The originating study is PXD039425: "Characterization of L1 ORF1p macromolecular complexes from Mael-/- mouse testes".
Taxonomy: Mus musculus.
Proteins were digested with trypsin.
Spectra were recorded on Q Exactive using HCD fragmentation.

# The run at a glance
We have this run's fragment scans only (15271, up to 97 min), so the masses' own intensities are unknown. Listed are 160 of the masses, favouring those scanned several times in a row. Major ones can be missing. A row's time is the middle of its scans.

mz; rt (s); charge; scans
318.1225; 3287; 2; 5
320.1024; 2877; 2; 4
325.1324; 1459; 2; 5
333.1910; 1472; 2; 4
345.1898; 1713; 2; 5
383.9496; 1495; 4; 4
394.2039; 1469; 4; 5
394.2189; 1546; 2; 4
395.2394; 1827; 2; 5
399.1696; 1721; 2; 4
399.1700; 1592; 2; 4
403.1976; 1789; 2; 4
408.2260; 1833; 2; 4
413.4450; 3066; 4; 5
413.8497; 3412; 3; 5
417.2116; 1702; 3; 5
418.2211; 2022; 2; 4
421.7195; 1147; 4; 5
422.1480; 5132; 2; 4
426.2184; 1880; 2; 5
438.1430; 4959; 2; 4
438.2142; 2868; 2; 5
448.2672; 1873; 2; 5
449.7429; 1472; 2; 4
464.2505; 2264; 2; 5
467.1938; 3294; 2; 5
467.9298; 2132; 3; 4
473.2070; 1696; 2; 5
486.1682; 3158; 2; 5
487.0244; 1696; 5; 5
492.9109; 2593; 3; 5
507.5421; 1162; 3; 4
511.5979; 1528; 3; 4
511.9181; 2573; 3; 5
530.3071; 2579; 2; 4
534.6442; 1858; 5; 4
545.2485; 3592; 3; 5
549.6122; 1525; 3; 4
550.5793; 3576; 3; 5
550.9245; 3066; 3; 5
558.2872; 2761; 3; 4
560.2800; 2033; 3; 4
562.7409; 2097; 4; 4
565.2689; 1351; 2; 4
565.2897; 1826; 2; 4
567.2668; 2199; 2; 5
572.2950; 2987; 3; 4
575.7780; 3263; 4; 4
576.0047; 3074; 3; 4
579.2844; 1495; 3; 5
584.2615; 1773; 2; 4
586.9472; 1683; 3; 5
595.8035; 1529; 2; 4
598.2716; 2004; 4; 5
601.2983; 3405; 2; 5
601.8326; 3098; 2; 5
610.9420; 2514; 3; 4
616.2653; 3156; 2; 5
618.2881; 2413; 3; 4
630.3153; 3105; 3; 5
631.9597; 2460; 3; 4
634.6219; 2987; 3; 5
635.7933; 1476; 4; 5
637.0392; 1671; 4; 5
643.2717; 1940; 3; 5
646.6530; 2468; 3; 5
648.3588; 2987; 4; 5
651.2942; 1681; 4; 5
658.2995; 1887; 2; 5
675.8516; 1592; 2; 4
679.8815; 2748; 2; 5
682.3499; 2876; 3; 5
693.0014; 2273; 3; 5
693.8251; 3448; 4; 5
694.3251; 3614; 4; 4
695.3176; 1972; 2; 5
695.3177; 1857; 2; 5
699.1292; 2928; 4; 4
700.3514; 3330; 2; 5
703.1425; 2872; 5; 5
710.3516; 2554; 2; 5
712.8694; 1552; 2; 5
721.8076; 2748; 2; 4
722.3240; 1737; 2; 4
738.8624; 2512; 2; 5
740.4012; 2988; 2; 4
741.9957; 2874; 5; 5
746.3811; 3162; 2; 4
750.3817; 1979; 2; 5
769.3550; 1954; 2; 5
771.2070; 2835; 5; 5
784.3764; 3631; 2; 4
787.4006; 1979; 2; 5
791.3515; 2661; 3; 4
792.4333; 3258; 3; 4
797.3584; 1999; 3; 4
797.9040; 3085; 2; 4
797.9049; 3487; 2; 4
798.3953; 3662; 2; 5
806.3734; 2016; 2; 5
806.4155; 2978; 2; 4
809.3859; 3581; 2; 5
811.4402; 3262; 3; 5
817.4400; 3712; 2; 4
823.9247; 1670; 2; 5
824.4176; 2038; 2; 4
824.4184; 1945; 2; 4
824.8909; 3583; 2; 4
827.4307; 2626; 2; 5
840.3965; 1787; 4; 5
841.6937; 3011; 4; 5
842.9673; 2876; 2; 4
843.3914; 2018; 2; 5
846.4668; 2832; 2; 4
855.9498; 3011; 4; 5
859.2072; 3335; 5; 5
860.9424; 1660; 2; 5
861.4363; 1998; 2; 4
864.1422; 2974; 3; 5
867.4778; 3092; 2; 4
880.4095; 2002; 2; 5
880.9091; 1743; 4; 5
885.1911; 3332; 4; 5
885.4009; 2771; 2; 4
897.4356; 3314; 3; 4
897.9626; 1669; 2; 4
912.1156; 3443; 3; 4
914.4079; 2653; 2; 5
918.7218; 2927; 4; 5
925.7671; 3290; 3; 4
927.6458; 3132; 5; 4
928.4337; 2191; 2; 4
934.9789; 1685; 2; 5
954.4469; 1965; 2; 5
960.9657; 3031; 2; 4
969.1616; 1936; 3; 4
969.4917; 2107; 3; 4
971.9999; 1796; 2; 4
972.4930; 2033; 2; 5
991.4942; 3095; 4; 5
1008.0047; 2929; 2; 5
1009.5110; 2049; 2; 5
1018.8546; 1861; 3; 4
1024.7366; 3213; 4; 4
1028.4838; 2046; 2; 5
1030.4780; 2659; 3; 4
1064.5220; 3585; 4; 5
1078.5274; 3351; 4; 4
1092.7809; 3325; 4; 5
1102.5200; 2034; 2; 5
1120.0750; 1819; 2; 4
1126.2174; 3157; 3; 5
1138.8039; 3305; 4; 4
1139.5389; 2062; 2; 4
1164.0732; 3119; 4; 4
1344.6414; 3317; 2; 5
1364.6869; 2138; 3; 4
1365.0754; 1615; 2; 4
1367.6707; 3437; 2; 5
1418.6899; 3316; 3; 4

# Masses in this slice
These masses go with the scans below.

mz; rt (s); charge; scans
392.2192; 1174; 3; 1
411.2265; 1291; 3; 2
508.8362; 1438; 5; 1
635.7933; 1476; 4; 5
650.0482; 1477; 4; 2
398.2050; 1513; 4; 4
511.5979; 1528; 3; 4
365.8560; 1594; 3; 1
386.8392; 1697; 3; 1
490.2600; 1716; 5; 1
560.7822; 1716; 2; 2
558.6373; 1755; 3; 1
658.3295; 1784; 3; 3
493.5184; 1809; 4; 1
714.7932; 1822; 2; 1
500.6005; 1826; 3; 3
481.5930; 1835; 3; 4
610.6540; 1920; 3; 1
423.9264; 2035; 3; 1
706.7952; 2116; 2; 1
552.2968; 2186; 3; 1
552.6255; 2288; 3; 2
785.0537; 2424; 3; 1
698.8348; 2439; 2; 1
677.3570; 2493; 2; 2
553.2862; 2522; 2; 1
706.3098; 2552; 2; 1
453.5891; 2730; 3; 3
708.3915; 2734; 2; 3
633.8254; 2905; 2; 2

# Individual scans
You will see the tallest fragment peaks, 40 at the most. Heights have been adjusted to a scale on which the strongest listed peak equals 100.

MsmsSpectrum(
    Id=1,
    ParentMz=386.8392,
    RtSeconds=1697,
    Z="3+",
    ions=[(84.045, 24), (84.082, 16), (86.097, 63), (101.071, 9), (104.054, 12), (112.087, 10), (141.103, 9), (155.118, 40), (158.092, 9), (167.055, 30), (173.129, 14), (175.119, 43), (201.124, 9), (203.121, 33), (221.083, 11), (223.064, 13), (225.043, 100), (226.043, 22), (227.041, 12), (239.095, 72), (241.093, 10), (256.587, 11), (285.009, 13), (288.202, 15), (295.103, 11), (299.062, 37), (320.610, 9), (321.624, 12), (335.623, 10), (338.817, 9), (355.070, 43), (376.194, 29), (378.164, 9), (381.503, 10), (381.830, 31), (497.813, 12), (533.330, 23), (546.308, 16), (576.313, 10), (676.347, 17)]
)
Candidate: SGTIDASISNR with a calcium ion in place of two protons (+37.947 Da); the site is not settled [35%]
Fragment matches:
imm. L/I	86.097
y1+	175.119
y3+	376.194
imm. R-NH3	112.087
y5+	576.313
y1-NH3+	158.092

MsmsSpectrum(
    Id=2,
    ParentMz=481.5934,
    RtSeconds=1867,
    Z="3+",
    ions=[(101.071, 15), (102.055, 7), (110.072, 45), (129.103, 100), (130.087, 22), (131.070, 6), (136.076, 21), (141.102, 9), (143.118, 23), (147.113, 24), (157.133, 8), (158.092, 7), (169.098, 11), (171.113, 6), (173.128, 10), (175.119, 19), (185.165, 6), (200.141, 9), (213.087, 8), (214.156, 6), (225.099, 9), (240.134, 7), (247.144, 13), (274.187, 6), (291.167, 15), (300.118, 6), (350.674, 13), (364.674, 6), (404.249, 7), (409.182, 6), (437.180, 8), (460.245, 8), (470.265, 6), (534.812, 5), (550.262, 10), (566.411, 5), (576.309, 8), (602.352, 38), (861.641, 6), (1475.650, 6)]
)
Candidate: KYPDSHLPTLGSK [99%]
Fragment matches:
y1-H2O+	129.103
imm. H	110.072
y6+	602.352
y1+	147.113
y1-NH3+	130.087
imm. Y	136.076
y3+	291.167
int PDSHL	550.262
y11++	576.309
int PDSH	437.180
y4+	404.249
b6++	364.674
int PDS	300.118
y9++	470.265

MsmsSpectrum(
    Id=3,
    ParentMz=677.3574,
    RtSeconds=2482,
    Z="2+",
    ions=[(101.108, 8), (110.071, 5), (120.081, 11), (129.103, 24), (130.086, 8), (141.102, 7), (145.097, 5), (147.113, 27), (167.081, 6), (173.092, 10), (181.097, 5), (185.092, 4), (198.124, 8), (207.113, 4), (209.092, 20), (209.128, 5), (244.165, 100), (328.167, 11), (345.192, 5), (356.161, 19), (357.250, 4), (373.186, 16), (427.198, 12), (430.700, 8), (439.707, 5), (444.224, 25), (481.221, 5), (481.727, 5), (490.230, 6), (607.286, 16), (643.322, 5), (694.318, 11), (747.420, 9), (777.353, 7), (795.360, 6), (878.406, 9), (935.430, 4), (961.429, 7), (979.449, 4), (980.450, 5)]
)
Candidate: none found

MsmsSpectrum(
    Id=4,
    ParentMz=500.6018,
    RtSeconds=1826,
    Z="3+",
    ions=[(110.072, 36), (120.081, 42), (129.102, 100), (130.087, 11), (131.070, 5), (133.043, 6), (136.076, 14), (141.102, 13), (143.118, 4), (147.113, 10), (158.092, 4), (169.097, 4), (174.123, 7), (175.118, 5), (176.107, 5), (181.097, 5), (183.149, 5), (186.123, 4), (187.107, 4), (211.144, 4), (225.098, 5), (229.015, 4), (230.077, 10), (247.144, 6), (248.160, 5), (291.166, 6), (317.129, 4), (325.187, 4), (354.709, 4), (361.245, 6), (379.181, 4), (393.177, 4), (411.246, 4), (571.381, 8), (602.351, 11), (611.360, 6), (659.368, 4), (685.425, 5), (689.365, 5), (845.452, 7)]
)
Candidate: KYPDSH[Carbamidomethyl]LPTLGSK [15%]; else [Carbamidomethyl]-KYPDSHLPTLGSK [10%]; else K[Carbamidomethyl]YPDSHLPTLGSK [10%]
Fragment matches (best match):
y1-H2O+	129.102
imm. H	110.072
imm. Y	136.076
y1-NH3+	130.087
y6+	602.351
y1+	147.113
y3+	291.166
b6++	393.177

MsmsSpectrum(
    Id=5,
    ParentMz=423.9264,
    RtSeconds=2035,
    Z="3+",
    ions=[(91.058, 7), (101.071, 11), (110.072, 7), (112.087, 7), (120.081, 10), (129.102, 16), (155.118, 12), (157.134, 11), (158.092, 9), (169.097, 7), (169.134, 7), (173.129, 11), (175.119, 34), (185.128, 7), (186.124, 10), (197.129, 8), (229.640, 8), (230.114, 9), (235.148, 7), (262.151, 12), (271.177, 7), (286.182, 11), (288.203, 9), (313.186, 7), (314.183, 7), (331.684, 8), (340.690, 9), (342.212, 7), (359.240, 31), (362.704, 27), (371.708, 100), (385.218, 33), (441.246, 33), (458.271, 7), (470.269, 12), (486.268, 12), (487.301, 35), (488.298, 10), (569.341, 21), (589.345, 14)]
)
Candidate: [Carbamidomethyl]-KQLAALTQAIR [70%]; else K[Carbamidomethyl]QLAALTQAIR [20%]
Fragment matches (best match):
y4+	487.301
y1+	175.119
y3+	359.240
b5+	569.341
y4-NH3+	470.269
imm. Q	101.071
b1+	186.124
y2+	288.203
y1-NH3+	158.092
y3-NH3+	342.212
b2+	314.183
y2-NH3+	271.177
imm. R-NH3	112.087
int QLA	313.186

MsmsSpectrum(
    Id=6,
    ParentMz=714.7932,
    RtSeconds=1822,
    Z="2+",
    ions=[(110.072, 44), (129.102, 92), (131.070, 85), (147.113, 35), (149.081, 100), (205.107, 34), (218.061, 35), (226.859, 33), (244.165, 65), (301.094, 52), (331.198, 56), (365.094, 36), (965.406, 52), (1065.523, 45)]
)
Candidate: C[Carbamidomethyl]GM[Oxidation]VDDQFESPK [99%]
Fragment matches:
y1-H2O+	129.102
y2+	244.165
y3+	331.198
b3-CH4SO+	301.094
y8+	965.406
b3+	365.094
b2+	218.061
y1+	147.113

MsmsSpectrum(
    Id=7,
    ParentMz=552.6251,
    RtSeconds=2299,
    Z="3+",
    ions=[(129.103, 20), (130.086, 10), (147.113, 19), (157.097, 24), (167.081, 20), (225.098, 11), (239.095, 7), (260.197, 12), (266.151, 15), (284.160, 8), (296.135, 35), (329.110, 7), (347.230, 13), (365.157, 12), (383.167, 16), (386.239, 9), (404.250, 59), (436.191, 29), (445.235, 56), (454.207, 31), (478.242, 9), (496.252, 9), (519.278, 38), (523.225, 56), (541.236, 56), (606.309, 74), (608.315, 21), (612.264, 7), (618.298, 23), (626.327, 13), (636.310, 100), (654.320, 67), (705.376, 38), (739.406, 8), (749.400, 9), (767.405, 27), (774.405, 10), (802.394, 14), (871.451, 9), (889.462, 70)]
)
Candidate: SAHSASLIPSVSN[Deamidated]GSLK [99%]
Fragment matches:
b7-H2O+	636.310
y6+	606.309
y9+	889.462
b7+	654.320
y4+	404.250
y9++	445.235
b6-H2O+	523.225
b6+	541.236
y7+	705.376
y5+	519.278
b3+	296.135
b5+	454.207
b5-H2O+	436.191
b8+	767.405
b13-NH3++	618.298
y1-H2O+	129.103
y1+	147.113
b4+	383.167
int PSV-H2O	266.151
y3+	347.230
a7+	626.327
b4-H2O+	365.157
y2+	260.197
int HS	225.098
y8-H2O+	774.405
y1-NH3+	130.086
y4-H2O+	386.239
y9-H2O+	871.451
y15++	749.400
a8+	739.406
int PSV	284.160

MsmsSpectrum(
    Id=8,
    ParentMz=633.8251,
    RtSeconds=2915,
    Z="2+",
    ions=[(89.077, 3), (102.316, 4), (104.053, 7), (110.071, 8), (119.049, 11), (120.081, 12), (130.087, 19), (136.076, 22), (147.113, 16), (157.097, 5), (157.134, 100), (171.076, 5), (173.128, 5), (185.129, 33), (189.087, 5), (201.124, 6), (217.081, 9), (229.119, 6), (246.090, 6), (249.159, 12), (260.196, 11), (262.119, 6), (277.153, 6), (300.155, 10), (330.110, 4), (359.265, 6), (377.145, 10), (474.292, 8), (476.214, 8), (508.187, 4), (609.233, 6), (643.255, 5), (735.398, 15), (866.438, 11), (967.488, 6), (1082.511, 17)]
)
Candidate: ALDTMNFDVIK [99%]
Fragment matches:
a2+	157.134
b2+	185.129
y1-NH3+	130.087
y9+	1082.511
y1+	147.113
y6+	735.398
imm. F	120.081
y7+	866.438
y2+	260.196
int NFD	377.145
b3+	300.155
int DT	217.081
y4+	474.292
int NFDV	476.214
imm. M	104.053
y8+	967.488
y3+	359.265
int NF	262.119
int LD	229.119
int LD-CO	201.124
int MN	246.090
int DT-CO	189.087
int MNFD	508.187

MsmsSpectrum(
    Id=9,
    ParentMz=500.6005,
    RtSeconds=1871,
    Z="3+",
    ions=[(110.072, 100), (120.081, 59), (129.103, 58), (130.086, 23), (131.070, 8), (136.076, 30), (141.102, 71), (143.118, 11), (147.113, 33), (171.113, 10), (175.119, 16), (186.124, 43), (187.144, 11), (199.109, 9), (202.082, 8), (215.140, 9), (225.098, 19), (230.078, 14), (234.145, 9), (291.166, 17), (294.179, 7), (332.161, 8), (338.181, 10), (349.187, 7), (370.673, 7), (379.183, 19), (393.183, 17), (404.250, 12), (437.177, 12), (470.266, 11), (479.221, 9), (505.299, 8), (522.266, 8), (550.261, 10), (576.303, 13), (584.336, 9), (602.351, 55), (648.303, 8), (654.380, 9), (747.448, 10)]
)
Compared with scan 2, the neutral mass is about 57.02 Da heavier. The peaks in common include that scan's y1+, y3+, y4+, y6+, y9++ and y11++. Moved by the same mass, divided by the ion's charge: that scan's b6++ to 393.183.
Candidate: [Carbamidomethyl]-KYPDSHLPTLGSK [70%]; else K[Carbamidomethyl]YPDSHLPTLGSK [20%]
Fragment matches (best match):
imm. H	110.072
y1-H2O+	129.103
y6+	602.351
b1+	186.124
y1+	147.113
imm. Y	136.076
y1-NH3+	130.086
int SH	225.098
b6++	393.183
y3+	291.166
y11++	576.303
y4+	404.250
int PDSH	437.177
int TL-CO	187.144
int LG-CO	143.118
y9++	470.266
int SHL	338.181
int PDSHL	550.261
int LG	171.113
y2+	234.145
y6-H2O+	584.336
int TL	215.140
int PT	199.109
y5+	505.299
b5+	648.303
b2-NH3+	332.161
b2+	349.187

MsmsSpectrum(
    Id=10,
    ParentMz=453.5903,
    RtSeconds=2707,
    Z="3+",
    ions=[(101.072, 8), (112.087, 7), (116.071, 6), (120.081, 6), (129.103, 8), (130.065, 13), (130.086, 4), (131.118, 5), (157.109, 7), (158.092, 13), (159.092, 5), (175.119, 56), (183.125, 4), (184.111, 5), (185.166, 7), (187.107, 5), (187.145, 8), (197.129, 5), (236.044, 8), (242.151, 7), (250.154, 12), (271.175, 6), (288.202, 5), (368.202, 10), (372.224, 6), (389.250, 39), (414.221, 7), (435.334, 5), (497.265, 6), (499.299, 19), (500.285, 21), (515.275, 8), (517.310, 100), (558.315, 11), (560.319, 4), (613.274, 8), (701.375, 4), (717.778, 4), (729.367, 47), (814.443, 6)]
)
Candidate: RAWTDVIQTLR [99%]
Fragment matches:
y4+	517.310
y1+	175.119
b6+	729.367
y3+	389.250
y4-NH3+	500.285
y4-H2O+	499.299
y1-NH3+	158.092
y4-H2O++	250.154
imm. Q	101.072
b4+	515.275
b5-NH3+	613.274
imm. R-NH3	112.087
y1-H2O+	157.109
b3+	414.221
int IQ	242.151
b4-H2O+	497.265
y3-NH3+	372.224
y2-NH3+	271.175
imm. W	159.092
y2+	288.202
a6+	701.375

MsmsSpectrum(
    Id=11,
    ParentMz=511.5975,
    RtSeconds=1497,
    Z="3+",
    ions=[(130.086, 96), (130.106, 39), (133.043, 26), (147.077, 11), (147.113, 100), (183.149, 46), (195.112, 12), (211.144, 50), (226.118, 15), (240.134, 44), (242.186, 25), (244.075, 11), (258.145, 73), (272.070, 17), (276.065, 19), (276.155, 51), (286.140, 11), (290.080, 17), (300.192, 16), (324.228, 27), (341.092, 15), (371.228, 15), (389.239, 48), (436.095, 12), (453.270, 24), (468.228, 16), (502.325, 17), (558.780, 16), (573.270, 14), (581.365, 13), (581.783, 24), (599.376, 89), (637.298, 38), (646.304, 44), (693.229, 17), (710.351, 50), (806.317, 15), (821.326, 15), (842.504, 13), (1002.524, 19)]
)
Candidate: LKEC[Carbamidomethyl]C[Carbamidomethyl]DKPLLEK [99%]
Fragment matches:
y1+	147.113
y1-NH3+	130.086
y5+	599.376
y2-H2O+	258.145
y2+	276.155
y11++	710.351
int PL	211.144
y3+	389.239
int PL-CO	183.149
y10++	646.304
y10-H2O++	637.298
int PLL	324.228
imm. C(cam)	133.043
b2+	242.186
int PLLE	453.270
y9++	581.783
y8+	1002.524
int C[Carbamidomethyl]D	276.065
int EC[Carbamidomethyl]	290.080
y4+	502.325
int EC[Carbamidomethyl]-H2O	272.070
y5++	300.192
b6+	806.317
b3+	371.228
y9-NH3++	573.270
y7+	842.504
y5-H2O+	581.365
int C[Carbamidomethyl]C[Carbamidomethyl]D	436.095

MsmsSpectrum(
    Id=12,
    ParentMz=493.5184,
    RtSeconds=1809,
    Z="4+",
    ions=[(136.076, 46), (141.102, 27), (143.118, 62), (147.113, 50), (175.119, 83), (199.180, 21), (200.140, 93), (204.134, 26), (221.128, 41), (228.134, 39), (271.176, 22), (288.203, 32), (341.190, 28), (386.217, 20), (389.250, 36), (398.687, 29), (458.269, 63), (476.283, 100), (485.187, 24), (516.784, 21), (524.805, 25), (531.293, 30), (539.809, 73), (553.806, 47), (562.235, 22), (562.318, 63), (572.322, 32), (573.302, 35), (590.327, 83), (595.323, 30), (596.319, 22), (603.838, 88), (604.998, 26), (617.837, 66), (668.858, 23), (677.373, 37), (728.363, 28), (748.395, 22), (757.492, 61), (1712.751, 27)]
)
Candidate: [Carbamidomethyl]-TARPPLREQQFNSTIR [85%]
Fragment matches:
y4+	476.283
y5+	590.327
y1+	175.119
b10++	617.837
y4-H2O+	458.269
b9++	553.806
y3+	389.250
y5-NH3+	573.302
y5-H2O+	572.322
y2+	288.203
y15+++	604.998
b12++	748.395
y2-NH3+	271.176
b3+	386.217

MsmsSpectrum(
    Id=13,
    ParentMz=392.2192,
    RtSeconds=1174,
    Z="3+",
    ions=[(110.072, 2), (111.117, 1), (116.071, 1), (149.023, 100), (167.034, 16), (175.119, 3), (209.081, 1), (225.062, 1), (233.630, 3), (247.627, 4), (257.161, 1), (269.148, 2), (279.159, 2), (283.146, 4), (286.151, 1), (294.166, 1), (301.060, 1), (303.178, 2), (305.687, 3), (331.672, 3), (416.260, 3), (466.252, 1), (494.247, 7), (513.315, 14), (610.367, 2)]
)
Candidate: HRAEAPPLQR [99%]
Fragment matches:
y4+	513.315
b4+	494.247
b4++	247.627
b5++	283.146
y5++	305.687
y1+	175.119
b6++	331.672
y3+	416.260
y5+	610.367
imm. H	110.072
y2+	303.178
y2-NH3+	286.151
b2+	294.166
y4++	257.161
a4+	466.252

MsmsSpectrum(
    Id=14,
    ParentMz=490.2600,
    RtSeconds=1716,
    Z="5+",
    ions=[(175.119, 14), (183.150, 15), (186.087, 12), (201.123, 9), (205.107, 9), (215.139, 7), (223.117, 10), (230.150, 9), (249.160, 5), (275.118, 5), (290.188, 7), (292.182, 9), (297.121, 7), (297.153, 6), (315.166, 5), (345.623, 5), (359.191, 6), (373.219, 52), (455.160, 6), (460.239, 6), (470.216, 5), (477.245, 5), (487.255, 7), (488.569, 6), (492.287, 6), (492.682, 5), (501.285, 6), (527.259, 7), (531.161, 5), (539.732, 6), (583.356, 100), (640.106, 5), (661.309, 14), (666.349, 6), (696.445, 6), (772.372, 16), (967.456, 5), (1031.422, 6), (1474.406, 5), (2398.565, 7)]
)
Candidate: TKEIGQQGQENADKSHIPLPTR [90%]
Fragment matches:
y5+	583.356
y3+	373.219
y1+	175.119
int GQ	186.087
b2+	230.150
y5++	292.182
y6+	696.445
b3+	359.191
y12-NH3++	666.349
b9-NH3++	477.245
int ADK	315.166

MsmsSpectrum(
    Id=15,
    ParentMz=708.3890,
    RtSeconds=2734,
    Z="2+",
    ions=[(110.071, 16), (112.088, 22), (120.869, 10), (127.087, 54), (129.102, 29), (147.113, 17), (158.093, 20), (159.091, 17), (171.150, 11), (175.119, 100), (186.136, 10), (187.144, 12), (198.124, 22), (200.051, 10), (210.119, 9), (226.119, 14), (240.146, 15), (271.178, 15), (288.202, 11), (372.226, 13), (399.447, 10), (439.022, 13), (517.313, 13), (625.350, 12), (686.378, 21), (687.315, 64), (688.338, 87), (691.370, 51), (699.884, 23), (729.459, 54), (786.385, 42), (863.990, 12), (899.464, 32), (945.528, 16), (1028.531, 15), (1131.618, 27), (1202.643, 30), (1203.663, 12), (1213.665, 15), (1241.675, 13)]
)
Relative to scan 10, the neutral mass is about 57.01 Da heavier. Shared peaks include that scan's y1+, y2+ and y4+. Moved by the same mass: that scan's b6+ to 786.385.
Candidate: [Carbamidomethyl]-RAWTDVIQTLR [85%]
Fragment matches:
y1+	175.119
b5+	687.315
y6+	729.459
b6+	786.385
b7+	899.464
y10+	1202.643
y9+	1131.618
p-NH3++	699.884
imm. R-NH3	112.088
y1-NH3+	158.093
imm. W	159.091
y8+	945.528
y2-NH3+	271.178
a10+	1213.665
b10+	1241.675
y3-NH3+	372.226
y4+	517.313
y2+	288.202
a1+	186.136

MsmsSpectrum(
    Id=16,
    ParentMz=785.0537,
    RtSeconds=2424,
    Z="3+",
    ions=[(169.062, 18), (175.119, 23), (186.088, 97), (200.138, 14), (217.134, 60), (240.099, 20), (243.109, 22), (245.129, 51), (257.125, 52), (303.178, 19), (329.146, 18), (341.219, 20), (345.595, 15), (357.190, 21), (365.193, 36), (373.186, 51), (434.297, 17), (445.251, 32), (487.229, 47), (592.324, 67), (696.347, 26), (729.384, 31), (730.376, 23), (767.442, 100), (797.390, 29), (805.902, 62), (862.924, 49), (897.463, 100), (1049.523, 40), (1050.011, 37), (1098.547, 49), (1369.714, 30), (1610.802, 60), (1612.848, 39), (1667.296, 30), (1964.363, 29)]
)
Candidate: NAAPFQNPSGSLASNPAHFAAGAR [99%]
Fragment matches:
y9+	897.463
b2+	186.088
y6+	592.324
y17++	805.902
int PF-CO	217.134
y17+	1610.802
b3+	257.125
int PFQ	373.186
int PF	245.129
y11+	1098.547
y18++	862.924
int PFQN	487.229
y7++	365.193
y5+	445.251
y7+	729.384
y14+	1369.714
y17-NH3++	797.390
y1+	175.119
int QN	243.109
y4-NH3+	357.190
b3-NH3+	240.099
y3+	303.178
b2-NH3+	169.062
int PSGS	329.146

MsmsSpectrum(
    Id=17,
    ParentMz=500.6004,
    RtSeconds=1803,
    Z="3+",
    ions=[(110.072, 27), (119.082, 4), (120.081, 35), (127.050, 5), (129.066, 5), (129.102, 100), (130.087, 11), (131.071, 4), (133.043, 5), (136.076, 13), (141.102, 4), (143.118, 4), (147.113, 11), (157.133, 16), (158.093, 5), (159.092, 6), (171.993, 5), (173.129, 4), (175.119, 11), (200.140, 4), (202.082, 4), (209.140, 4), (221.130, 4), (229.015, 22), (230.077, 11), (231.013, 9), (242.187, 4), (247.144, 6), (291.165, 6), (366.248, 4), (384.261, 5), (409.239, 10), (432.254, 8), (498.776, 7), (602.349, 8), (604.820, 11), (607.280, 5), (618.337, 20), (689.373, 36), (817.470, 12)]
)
Candidate: KYPDSH[Carbamidomethyl]LPTLGSK [35%]
Fragment matches:
y1-H2O+	129.102
imm. H	110.072
imm. Y	136.076
y1+	147.113
y11++	604.820
y1-NH3+	130.087
y6+	602.349
y9++	498.776
y3+	291.165

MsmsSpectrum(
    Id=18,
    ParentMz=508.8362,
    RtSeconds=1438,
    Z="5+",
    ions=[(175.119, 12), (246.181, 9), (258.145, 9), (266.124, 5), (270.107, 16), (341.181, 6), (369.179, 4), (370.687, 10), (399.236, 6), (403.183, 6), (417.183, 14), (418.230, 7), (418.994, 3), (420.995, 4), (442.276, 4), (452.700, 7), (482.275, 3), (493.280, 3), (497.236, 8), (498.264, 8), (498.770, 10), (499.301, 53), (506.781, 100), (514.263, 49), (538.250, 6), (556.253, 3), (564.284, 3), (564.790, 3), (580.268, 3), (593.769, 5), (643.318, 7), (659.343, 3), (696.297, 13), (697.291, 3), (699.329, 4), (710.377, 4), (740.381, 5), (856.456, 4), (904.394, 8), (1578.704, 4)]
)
Candidate: HQEETAHAPGQPLHC[Carbamidomethyl]STGSPGDVK [90%]
Fragment matches:
int PGD	270.107
b7++	417.183
b6+	696.297
y5++	258.145
y2+	246.181
y5-NH3+	498.264
b8+	904.394
y4+	418.230
b8++	452.700
b11++	593.769
b2+	266.124
int PGDV	369.179
int PGQPL	493.280
y7+	659.343

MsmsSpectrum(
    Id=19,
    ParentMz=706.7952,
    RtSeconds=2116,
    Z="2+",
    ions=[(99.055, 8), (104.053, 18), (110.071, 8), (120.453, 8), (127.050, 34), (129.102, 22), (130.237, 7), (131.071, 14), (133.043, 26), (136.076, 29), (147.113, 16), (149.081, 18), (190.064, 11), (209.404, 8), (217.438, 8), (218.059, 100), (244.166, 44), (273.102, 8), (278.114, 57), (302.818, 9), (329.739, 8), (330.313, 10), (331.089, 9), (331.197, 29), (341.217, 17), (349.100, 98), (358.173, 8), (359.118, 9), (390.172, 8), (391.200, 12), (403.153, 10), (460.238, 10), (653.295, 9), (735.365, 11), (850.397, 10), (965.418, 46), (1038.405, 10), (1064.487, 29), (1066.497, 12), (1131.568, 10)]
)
Compared with scan 6, this peptide measures about 16.00 Da lighter. Shared peaks include that scan's b2+, y1+, y2+, y3+ and y8+. Moved by the same mass: scan 6's b3+ to 349.100.
Candidate: C[Carbamidomethyl]GMVDDQFESPK [99%]
Fragment matches:
b2+	218.059
b3+	349.100
y8+	965.418
y2+	244.166
y9+	1064.487
y3+	331.197
a1+	133.043
y1-H2O+	129.102
imm. M	104.053
y1+	147.113
y6+	735.365
a2+	190.064
y4+	460.238
y7+	850.397
int DDQ	359.118
b3-H2O+	331.089

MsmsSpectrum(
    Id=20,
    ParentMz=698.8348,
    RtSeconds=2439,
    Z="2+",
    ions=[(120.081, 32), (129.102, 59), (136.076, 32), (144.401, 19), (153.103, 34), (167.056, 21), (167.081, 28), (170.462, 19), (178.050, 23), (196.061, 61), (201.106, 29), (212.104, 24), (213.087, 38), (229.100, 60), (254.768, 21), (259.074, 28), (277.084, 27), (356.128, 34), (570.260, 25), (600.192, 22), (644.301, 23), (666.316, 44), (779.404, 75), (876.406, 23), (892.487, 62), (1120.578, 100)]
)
Candidate: EM[Oxidation]PMIIQEAYR [90%]
Fragment matches:
y9+	1120.578
y6+	779.404
y7+	892.487
int PM	229.100
y5+	666.316
b2-CH4SO+	213.087
b3-H2O+	356.128
imm. Y	136.076
int PM-CO	201.106
b2-H2O+	259.074
b2+	277.084

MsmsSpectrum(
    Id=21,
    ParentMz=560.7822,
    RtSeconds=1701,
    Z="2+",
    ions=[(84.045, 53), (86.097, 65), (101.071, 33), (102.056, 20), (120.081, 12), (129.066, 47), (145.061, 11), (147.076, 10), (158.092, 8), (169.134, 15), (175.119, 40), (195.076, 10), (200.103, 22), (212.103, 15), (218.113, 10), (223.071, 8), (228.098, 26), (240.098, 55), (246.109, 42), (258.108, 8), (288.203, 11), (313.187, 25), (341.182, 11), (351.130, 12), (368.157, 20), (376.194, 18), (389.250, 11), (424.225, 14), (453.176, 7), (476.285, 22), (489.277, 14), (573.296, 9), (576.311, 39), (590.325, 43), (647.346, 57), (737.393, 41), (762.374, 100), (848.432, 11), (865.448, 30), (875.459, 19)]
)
Candidate: SGTIDASISNR [99%]
Fragment matches:
y7+	762.374
imm. L/I	86.097
y6+	647.346
b3+	246.109
y1+	175.119
y5+	576.311
b3-H2O+	228.098
y8+	875.459
y3+	376.194
y4+	489.277
b2+	145.061
b4-H2O+	341.182
a3+	218.113
y1-NH3+	158.092

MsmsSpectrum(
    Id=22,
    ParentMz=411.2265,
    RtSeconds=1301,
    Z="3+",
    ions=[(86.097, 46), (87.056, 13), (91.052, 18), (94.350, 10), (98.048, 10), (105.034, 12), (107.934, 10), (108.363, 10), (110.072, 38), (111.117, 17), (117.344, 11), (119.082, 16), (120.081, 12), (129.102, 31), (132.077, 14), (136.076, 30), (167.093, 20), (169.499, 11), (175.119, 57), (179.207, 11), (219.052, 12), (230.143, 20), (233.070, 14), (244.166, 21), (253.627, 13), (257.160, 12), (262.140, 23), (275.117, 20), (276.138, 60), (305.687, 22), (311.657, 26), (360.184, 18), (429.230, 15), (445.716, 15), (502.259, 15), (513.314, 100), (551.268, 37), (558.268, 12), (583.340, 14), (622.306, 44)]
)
Candidate: H[Carbamidomethyl]RAEAPPLQR [35%]; else [Carbamidomethyl]-HRAEAPPLQR [35%]; else HRAE[Carbamidomethyl]APPLQR [15%]
Fragment matches (best match):
y4+	513.314
b4++	276.138
y1+	175.119
imm. L/I	86.097
b5+	622.306
imm. H	110.072
b4+	551.268
b5++	311.657
y5++	305.687
a1+	167.093
b6++	360.184
y4++	257.160

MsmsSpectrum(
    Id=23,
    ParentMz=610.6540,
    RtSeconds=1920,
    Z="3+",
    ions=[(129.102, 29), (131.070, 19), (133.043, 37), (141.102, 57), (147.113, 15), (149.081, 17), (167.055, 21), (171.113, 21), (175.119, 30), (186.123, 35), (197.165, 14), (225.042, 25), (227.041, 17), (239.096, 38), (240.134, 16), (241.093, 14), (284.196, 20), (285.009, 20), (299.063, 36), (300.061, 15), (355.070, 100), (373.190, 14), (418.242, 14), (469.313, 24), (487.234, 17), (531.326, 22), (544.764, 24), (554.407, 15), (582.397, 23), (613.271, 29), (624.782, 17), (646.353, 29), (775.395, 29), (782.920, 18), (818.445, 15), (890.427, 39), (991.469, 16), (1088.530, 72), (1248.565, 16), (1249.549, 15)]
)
Candidate: [Carbamidomethyl]-KAIVIC[Carbamidomethyl]PTDEDLKDR [70%]; else K[Carbamidomethyl]AIVIC[Carbamidomethyl]PTDEDLKDR [20%]
Fragment matches (best match):
y9+	1088.530
y7+	890.427
imm. C(cam)	133.043
b1+	186.123
y1+	175.119
y6+	775.395
y5+	646.353
b4+	469.313
y9++	544.764
b5+	582.397
y4+	531.326
int AIV	284.196
y10++	624.782
y8-H2O++	487.234
y8+	991.469
b2-NH3+	240.134
y10+	1248.565
a5+	554.407
int VIC[Carbamidomethyl]	373.190
y3+	418.242

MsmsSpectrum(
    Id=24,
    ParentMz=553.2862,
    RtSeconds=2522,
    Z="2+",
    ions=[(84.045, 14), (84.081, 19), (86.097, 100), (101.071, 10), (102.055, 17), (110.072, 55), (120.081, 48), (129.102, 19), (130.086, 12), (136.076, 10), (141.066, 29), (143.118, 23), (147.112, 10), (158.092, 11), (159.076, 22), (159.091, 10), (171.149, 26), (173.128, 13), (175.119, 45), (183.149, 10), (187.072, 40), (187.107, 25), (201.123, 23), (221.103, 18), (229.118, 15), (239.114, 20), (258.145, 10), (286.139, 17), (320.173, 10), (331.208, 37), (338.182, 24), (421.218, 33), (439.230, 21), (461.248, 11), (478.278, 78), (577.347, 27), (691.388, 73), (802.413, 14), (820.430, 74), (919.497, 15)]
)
Candidate: ADVENVFGVR [99%]
Fragment matches:
y4+	478.278
y7+	820.430
y6+	691.388
imm. F	120.081
y1+	175.119
b2+	187.072
y3+	331.208
y5+	577.347
int VE-CO	201.123
a2+	159.076
b3+	286.139
imm. E	102.055
y8+	919.497
int VE	229.118
imm. E-H2O	84.045
y7-H2O+	802.413
y4-NH3+	461.248
y1-NH3+	158.092
a3+	258.145

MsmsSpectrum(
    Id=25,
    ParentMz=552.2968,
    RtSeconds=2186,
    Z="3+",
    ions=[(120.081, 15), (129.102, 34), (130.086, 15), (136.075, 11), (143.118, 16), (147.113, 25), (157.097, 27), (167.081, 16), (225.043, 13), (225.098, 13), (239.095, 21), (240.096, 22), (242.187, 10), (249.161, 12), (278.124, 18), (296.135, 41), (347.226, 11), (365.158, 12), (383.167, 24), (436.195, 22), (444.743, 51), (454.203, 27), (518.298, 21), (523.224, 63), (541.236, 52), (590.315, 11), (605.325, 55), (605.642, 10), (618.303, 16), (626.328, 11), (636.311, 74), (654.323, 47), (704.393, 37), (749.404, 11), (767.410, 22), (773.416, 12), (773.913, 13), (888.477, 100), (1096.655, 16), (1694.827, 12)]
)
Against scan 7, this peptide measures about 0.98 Da lighter. Shared peaks include that scan's b3+, b4+, b5+, b6+, b7+, b8+, y1+ and y3+. Moved by the same mass, divided by the ion's charge: that scan's y5+ to 518.298, y6+ to 605.325, y7+ to 704.393, y9+ to 888.477, y9++ to 444.743.
Candidate: SAHSASLIPSVSNGSLK [99%]
Fragment matches:
y9+	888.477
b7-H2O+	636.311
b6-H2O+	523.224
y6+	605.325
b6+	541.236
y9++	444.743
b7+	654.323
b3+	296.135
y7+	704.393
y1-H2O+	129.102
b5+	454.203
y1+	147.113
b4+	383.167
b5-H2O+	436.195
b8+	767.410
y5+	518.298
b3-H2O+	278.124
y1-NH3+	130.086
int HS	225.098
y8-H2O+	773.416
b4-H2O+	365.158
a7+	626.328
y3+	347.226
y2-H2O+	242.187

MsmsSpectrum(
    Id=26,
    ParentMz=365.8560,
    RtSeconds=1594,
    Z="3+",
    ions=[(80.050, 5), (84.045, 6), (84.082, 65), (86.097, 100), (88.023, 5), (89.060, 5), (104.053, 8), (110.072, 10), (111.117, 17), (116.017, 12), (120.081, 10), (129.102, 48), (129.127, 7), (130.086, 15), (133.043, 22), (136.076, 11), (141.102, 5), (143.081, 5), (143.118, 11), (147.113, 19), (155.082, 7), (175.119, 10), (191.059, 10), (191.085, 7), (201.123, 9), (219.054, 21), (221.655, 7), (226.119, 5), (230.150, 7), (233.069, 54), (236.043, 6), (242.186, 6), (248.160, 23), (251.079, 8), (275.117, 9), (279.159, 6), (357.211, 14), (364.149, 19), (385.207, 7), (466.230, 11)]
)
Candidate: LKDIC[Carbamidomethyl]SMTK [99%]
Fragment matches:
imm. L/I	86.097
imm. K-NH3	84.082
y1-H2O+	129.102
y2+	248.160
imm. C(cam)	133.043
y1+	147.113
y1-NH3+	130.086
b3+	357.211
y4+	466.230
imm. M	104.053
y2-H2O+	230.150
b2+	242.186

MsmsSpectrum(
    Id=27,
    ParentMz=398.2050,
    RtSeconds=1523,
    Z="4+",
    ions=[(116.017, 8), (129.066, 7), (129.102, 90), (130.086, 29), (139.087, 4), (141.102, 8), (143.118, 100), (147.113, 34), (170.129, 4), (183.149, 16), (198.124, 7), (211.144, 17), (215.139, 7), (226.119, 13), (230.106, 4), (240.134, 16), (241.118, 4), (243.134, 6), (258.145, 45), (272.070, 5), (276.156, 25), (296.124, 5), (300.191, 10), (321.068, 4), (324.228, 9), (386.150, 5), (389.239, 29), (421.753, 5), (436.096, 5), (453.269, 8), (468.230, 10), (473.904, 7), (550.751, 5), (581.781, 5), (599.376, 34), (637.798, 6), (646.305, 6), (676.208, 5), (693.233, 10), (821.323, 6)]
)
Relative to scan 11, the neutral mass is about 57.02 Da heavier. Shared peaks include that scan's y1+, y2+, y3+, y5+, y5++, y9++ and y10++.
Candidate: [Carbamidomethyl]-LKEC[Carbamidomethyl]C[Carbamidomethyl]DKPLLEK [65%]; else LK[Carbamidomethyl]EC[Carbamidomethyl]C[Carbamidomethyl]DKPLLEK [5%]
Fragment matches (best match):
a1+	143.118
y1-H2O+	129.102
y2-H2O+	258.145
y5+	599.376
y1+	147.113
y1-NH3+	130.086
y3+	389.239
y2+	276.156
int PL	211.144
int PL-CO	183.149
y5++	300.191
int PLL	324.228
b2-H2O++	141.102
int PLLE	453.269
y11+++	473.904
int LE-CO	215.139
int LE	243.134
y10-NH3++	637.798
y10++	646.305
y9++	581.781
y7++	421.753
int C[Carbamidomethyl]C[Carbamidomethyl]D	436.096
int C[Carbamidomethyl]C[Carbamidomethyl]	321.068

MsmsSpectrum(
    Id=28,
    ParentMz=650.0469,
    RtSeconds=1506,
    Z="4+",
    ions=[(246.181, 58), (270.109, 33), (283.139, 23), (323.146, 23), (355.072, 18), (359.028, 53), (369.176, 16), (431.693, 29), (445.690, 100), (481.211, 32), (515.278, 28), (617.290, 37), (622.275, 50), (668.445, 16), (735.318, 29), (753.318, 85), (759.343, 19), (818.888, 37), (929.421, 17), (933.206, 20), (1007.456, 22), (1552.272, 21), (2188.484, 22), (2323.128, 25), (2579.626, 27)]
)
Candidate: [Carbamidomethyl]-HQEETAHAPGQPLHC[Carbamidomethyl]STGSPGDVK [20%]; else H[Carbamidomethyl]QEETAHAPGQPLHC[Carbamidomethyl]STGSPGDVK [15%]
Fragment matches (best match):
b7++	445.690
b6+	753.318
y2+	246.181
b11++	622.275
y16++	818.888
int PGD	270.109
b8++	481.211
b6-H2O+	735.318
y5+	515.278
int PGQ	283.139
b2+	323.146
y10+	1007.456
int PGDV	369.176

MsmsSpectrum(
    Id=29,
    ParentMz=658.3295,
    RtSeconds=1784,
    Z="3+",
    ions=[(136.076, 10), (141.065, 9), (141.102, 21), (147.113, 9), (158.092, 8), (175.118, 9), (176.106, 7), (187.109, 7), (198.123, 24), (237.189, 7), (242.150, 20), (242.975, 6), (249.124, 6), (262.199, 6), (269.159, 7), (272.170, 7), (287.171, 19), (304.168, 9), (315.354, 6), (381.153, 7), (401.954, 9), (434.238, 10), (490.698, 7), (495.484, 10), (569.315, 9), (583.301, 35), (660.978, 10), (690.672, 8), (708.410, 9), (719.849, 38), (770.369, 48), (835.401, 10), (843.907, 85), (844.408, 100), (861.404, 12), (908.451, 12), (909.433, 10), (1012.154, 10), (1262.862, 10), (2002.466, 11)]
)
Candidate: [Carbamidomethyl]-TKFTGTDSSIEYSARPR [35%]
Fragment matches:
y15++ isotope	844.408
y15++	843.907
y14++	770.369
y13++	719.849
y10++	583.301
b2+	287.171
y15-NH3++	835.401
imm. Y	136.076
b3+	434.238
y1+	175.118
y5-NH3+	569.315
y1-NH3+	158.092
y2+	272.170
b2-H2O+	269.159
int FT	249.124

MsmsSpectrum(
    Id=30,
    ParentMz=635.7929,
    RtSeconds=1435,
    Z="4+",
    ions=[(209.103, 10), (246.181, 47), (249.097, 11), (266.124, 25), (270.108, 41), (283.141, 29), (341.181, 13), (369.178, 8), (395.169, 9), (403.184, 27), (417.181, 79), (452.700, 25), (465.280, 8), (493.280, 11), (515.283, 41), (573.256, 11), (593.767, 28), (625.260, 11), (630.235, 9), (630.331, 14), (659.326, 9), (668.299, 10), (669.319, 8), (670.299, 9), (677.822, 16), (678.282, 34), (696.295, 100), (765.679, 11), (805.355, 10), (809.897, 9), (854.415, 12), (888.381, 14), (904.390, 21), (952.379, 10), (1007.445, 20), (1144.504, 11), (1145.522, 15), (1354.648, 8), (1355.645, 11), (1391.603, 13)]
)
Same neutral mass as scan 18, in a different charge state and at about the same time. The peaks in common include scan 18's b2+, b6+, b7++, b8+, b8++, b11++ and y2+.
Candidate: HQEETAHAPGQPLHC[Carbamidomethyl]STGSPGDVK [99%]
Fragment matches:
b6+	696.295
b7++	417.181
y2+	246.181
int PGD	270.108
y5+	515.283
b6-H2O+	678.282
int PGQ	283.141
b11++	593.767
b8++	452.700
b2+	266.124
b8+	904.390
y10+	1007.445
y13++	677.822
y17++	854.415
y11+	1144.504
y13+ isotope	1355.645
b2-NH3+	249.097
int PGQPL	493.280
b5+	625.260
a6+	668.299
int AH	209.103
b3+	395.169
y16-H2O++	809.897
y13-NH3++	669.319
int PGDV	369.178
y13+	1354.648

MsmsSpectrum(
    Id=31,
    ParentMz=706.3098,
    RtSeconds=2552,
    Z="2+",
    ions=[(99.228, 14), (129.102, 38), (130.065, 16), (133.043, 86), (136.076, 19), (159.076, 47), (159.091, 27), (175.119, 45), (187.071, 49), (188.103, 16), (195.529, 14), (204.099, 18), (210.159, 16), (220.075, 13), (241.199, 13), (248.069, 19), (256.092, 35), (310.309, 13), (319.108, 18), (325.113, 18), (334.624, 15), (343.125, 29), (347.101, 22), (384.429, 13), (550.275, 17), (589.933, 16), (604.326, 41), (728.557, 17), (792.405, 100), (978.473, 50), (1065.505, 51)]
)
Candidate: DAC[Carbamidomethyl]SWSTGMQLR [99%]
Fragment matches:
y7+	792.405
imm. C(cam)	133.043
y9+	1065.505
y8+	978.473
b2+	187.071
a2+	159.076
y1+	175.119
y5+	604.326
imm. W	159.091
b3+	347.101
int C[Carbamidomethyl]S	248.069
a3+	319.108
int C[Carbamidomethyl]S-CO	220.075

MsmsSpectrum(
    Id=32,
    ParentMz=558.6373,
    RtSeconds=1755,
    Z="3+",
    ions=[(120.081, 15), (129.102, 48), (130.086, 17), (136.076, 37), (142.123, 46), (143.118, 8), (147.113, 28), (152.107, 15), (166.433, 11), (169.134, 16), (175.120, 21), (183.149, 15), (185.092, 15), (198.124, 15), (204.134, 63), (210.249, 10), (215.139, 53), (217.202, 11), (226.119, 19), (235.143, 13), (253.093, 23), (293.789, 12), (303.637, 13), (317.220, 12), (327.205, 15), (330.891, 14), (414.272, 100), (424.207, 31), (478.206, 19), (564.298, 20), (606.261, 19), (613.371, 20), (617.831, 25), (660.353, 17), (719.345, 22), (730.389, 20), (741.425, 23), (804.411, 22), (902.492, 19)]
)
Candidate: LTPQHDQIQAQPLGK [99%]
Fragment matches:
y4+	414.272
y2+	204.134
b2+	215.139
y1-H2O+	129.102
y1+	147.113
y11++	617.831
y7+	741.425
int PQHDQI	719.345
y13++	730.389
y6+	613.371
int PQHD	478.206
int PQHDQ	606.261
y1-NH3+	130.086
y3+	317.220

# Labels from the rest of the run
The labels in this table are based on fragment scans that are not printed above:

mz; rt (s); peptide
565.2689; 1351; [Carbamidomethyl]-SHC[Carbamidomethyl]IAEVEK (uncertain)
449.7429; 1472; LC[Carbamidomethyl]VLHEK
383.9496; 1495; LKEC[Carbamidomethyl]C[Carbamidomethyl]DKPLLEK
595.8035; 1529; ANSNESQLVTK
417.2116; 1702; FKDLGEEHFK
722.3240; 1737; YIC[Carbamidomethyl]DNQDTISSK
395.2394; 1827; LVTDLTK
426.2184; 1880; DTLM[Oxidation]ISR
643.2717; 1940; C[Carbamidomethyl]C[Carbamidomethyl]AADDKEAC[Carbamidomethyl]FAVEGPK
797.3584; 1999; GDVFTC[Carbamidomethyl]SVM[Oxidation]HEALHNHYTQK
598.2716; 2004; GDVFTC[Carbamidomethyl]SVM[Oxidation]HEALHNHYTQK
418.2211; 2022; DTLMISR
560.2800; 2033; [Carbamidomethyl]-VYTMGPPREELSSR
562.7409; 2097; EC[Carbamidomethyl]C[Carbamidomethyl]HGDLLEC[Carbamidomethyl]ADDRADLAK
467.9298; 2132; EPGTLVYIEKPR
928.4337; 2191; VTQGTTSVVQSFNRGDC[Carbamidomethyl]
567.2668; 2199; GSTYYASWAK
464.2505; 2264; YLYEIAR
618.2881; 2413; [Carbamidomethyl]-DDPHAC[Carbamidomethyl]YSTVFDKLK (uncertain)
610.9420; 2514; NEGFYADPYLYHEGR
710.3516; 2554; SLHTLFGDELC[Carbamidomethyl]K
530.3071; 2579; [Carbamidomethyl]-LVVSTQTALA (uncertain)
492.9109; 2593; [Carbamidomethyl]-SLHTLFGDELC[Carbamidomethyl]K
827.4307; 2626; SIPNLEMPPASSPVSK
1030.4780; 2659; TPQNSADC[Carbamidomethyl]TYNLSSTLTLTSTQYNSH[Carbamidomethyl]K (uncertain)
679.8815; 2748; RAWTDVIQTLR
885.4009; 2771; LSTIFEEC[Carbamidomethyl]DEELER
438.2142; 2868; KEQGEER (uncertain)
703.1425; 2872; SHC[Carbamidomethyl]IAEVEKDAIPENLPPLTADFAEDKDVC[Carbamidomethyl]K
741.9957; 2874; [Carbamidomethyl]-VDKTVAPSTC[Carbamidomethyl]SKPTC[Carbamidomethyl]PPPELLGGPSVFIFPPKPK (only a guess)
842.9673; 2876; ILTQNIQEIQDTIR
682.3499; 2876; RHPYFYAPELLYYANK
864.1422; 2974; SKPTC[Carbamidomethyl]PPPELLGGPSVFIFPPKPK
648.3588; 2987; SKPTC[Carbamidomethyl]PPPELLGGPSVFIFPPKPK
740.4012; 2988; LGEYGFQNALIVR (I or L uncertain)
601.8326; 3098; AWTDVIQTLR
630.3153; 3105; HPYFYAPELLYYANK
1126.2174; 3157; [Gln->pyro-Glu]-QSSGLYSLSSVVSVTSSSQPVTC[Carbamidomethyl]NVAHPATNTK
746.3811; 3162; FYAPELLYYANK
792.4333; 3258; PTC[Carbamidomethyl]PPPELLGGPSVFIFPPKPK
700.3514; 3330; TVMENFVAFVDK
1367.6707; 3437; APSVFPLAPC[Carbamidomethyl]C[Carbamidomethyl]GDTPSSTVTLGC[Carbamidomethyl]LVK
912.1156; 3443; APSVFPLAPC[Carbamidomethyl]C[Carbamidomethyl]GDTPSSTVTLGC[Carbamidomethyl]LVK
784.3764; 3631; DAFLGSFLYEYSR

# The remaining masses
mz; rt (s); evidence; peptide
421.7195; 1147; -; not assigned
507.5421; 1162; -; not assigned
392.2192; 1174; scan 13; HRAEAPPLQR
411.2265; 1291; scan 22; H[Carbamidomethyl]RAEAPPLQR (site uncertain)
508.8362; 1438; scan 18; HQEETAHAPGQPLHC[Carbamidomethyl]STGSPGDVK
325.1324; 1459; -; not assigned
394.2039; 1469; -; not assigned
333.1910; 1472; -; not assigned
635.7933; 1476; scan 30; HQEETAHAPGQPLHC[Carbamidomethyl]STGSPGDVK
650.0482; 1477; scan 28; [Carbamidomethyl]-HQEETAHAPGQPLHC[Carbamidomethyl]STGSPGDVK (only a guess)
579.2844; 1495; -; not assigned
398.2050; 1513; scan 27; [Carbamidomethyl]-LKEC[Carbamidomethyl]C[Carbamidomethyl]DKPLLEK (uncertain)
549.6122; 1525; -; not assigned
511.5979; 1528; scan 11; LKEC[Carbamidomethyl]C[Carbamidomethyl]DKPLLEK
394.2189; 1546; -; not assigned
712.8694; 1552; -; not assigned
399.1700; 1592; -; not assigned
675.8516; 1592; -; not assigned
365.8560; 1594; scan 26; LKDIC[Carbamidomethyl]SMTK
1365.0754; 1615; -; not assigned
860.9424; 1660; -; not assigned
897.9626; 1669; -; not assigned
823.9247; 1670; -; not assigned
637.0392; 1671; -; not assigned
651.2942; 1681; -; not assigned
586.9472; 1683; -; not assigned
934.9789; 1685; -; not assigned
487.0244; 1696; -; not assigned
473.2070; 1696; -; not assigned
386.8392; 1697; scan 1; SGTIDASISNR with a calcium ion in place of two protons (+37.947 Da) (unlocalised) (only a guess)
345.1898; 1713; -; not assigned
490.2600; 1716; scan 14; TKEIGQQGQENADKSHIPLPTR
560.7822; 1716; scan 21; SGTIDASISNR
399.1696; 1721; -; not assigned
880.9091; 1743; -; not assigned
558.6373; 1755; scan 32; LTPQHDQIQAQPLGK
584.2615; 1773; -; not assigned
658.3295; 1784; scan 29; [Carbamidomethyl]-TKFTGTDSSIEYSARPR (only a guess)
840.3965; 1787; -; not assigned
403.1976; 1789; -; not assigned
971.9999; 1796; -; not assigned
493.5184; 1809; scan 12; [Carbamidomethyl]-TARPPLREQQFNSTIR
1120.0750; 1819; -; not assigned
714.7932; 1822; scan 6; C[Carbamidomethyl]GM[Oxidation]VDDQFESPK
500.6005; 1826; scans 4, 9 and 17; [Carbamidomethyl]-KYPDSHLPTLGSK (site uncertain)
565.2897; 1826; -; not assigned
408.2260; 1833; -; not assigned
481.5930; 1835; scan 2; KYPDSHLPTLGSK
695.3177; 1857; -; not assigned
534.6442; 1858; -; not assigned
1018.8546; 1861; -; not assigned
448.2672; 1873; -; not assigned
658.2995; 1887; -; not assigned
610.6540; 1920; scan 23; [Carbamidomethyl]-KAIVIC[Carbamidomethyl]PTDEDLKDR (site uncertain)
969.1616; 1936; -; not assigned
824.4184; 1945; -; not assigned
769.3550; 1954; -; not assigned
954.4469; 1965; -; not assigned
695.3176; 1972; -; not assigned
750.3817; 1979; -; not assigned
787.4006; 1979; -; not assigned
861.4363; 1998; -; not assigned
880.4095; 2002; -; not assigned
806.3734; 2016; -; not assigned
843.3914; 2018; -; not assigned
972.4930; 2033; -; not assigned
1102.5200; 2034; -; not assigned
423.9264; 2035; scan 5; [Carbamidomethyl]-KQLAALTQAIR (site uncertain)
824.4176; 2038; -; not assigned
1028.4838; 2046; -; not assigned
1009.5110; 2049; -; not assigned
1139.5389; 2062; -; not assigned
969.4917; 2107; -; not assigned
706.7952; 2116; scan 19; C[Carbamidomethyl]GMVDDQFESPK
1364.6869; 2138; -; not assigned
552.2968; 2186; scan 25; SAHSASLIPSVSNGSLK
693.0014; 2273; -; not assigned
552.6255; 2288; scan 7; SAHSASLIPSVSN[Deamidated]GSLK
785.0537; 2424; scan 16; NAAPFQNPSGSLASNPAHFAAGAR
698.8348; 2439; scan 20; EM[Oxidation]PMIIQEAYR
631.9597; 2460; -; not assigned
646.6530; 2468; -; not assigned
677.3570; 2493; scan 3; not assigned
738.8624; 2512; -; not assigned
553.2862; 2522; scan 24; ADVENVFGVR
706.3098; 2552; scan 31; DAC[Carbamidomethyl]SWSTGMQLR
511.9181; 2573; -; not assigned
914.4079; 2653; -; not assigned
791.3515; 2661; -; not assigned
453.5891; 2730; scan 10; RAWTDVIQTLR
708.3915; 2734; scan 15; [Carbamidomethyl]-RAWTDVIQTLR
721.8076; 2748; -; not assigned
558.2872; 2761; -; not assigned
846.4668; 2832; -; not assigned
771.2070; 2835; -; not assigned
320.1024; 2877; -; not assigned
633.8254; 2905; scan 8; ALDTMNFDVIK
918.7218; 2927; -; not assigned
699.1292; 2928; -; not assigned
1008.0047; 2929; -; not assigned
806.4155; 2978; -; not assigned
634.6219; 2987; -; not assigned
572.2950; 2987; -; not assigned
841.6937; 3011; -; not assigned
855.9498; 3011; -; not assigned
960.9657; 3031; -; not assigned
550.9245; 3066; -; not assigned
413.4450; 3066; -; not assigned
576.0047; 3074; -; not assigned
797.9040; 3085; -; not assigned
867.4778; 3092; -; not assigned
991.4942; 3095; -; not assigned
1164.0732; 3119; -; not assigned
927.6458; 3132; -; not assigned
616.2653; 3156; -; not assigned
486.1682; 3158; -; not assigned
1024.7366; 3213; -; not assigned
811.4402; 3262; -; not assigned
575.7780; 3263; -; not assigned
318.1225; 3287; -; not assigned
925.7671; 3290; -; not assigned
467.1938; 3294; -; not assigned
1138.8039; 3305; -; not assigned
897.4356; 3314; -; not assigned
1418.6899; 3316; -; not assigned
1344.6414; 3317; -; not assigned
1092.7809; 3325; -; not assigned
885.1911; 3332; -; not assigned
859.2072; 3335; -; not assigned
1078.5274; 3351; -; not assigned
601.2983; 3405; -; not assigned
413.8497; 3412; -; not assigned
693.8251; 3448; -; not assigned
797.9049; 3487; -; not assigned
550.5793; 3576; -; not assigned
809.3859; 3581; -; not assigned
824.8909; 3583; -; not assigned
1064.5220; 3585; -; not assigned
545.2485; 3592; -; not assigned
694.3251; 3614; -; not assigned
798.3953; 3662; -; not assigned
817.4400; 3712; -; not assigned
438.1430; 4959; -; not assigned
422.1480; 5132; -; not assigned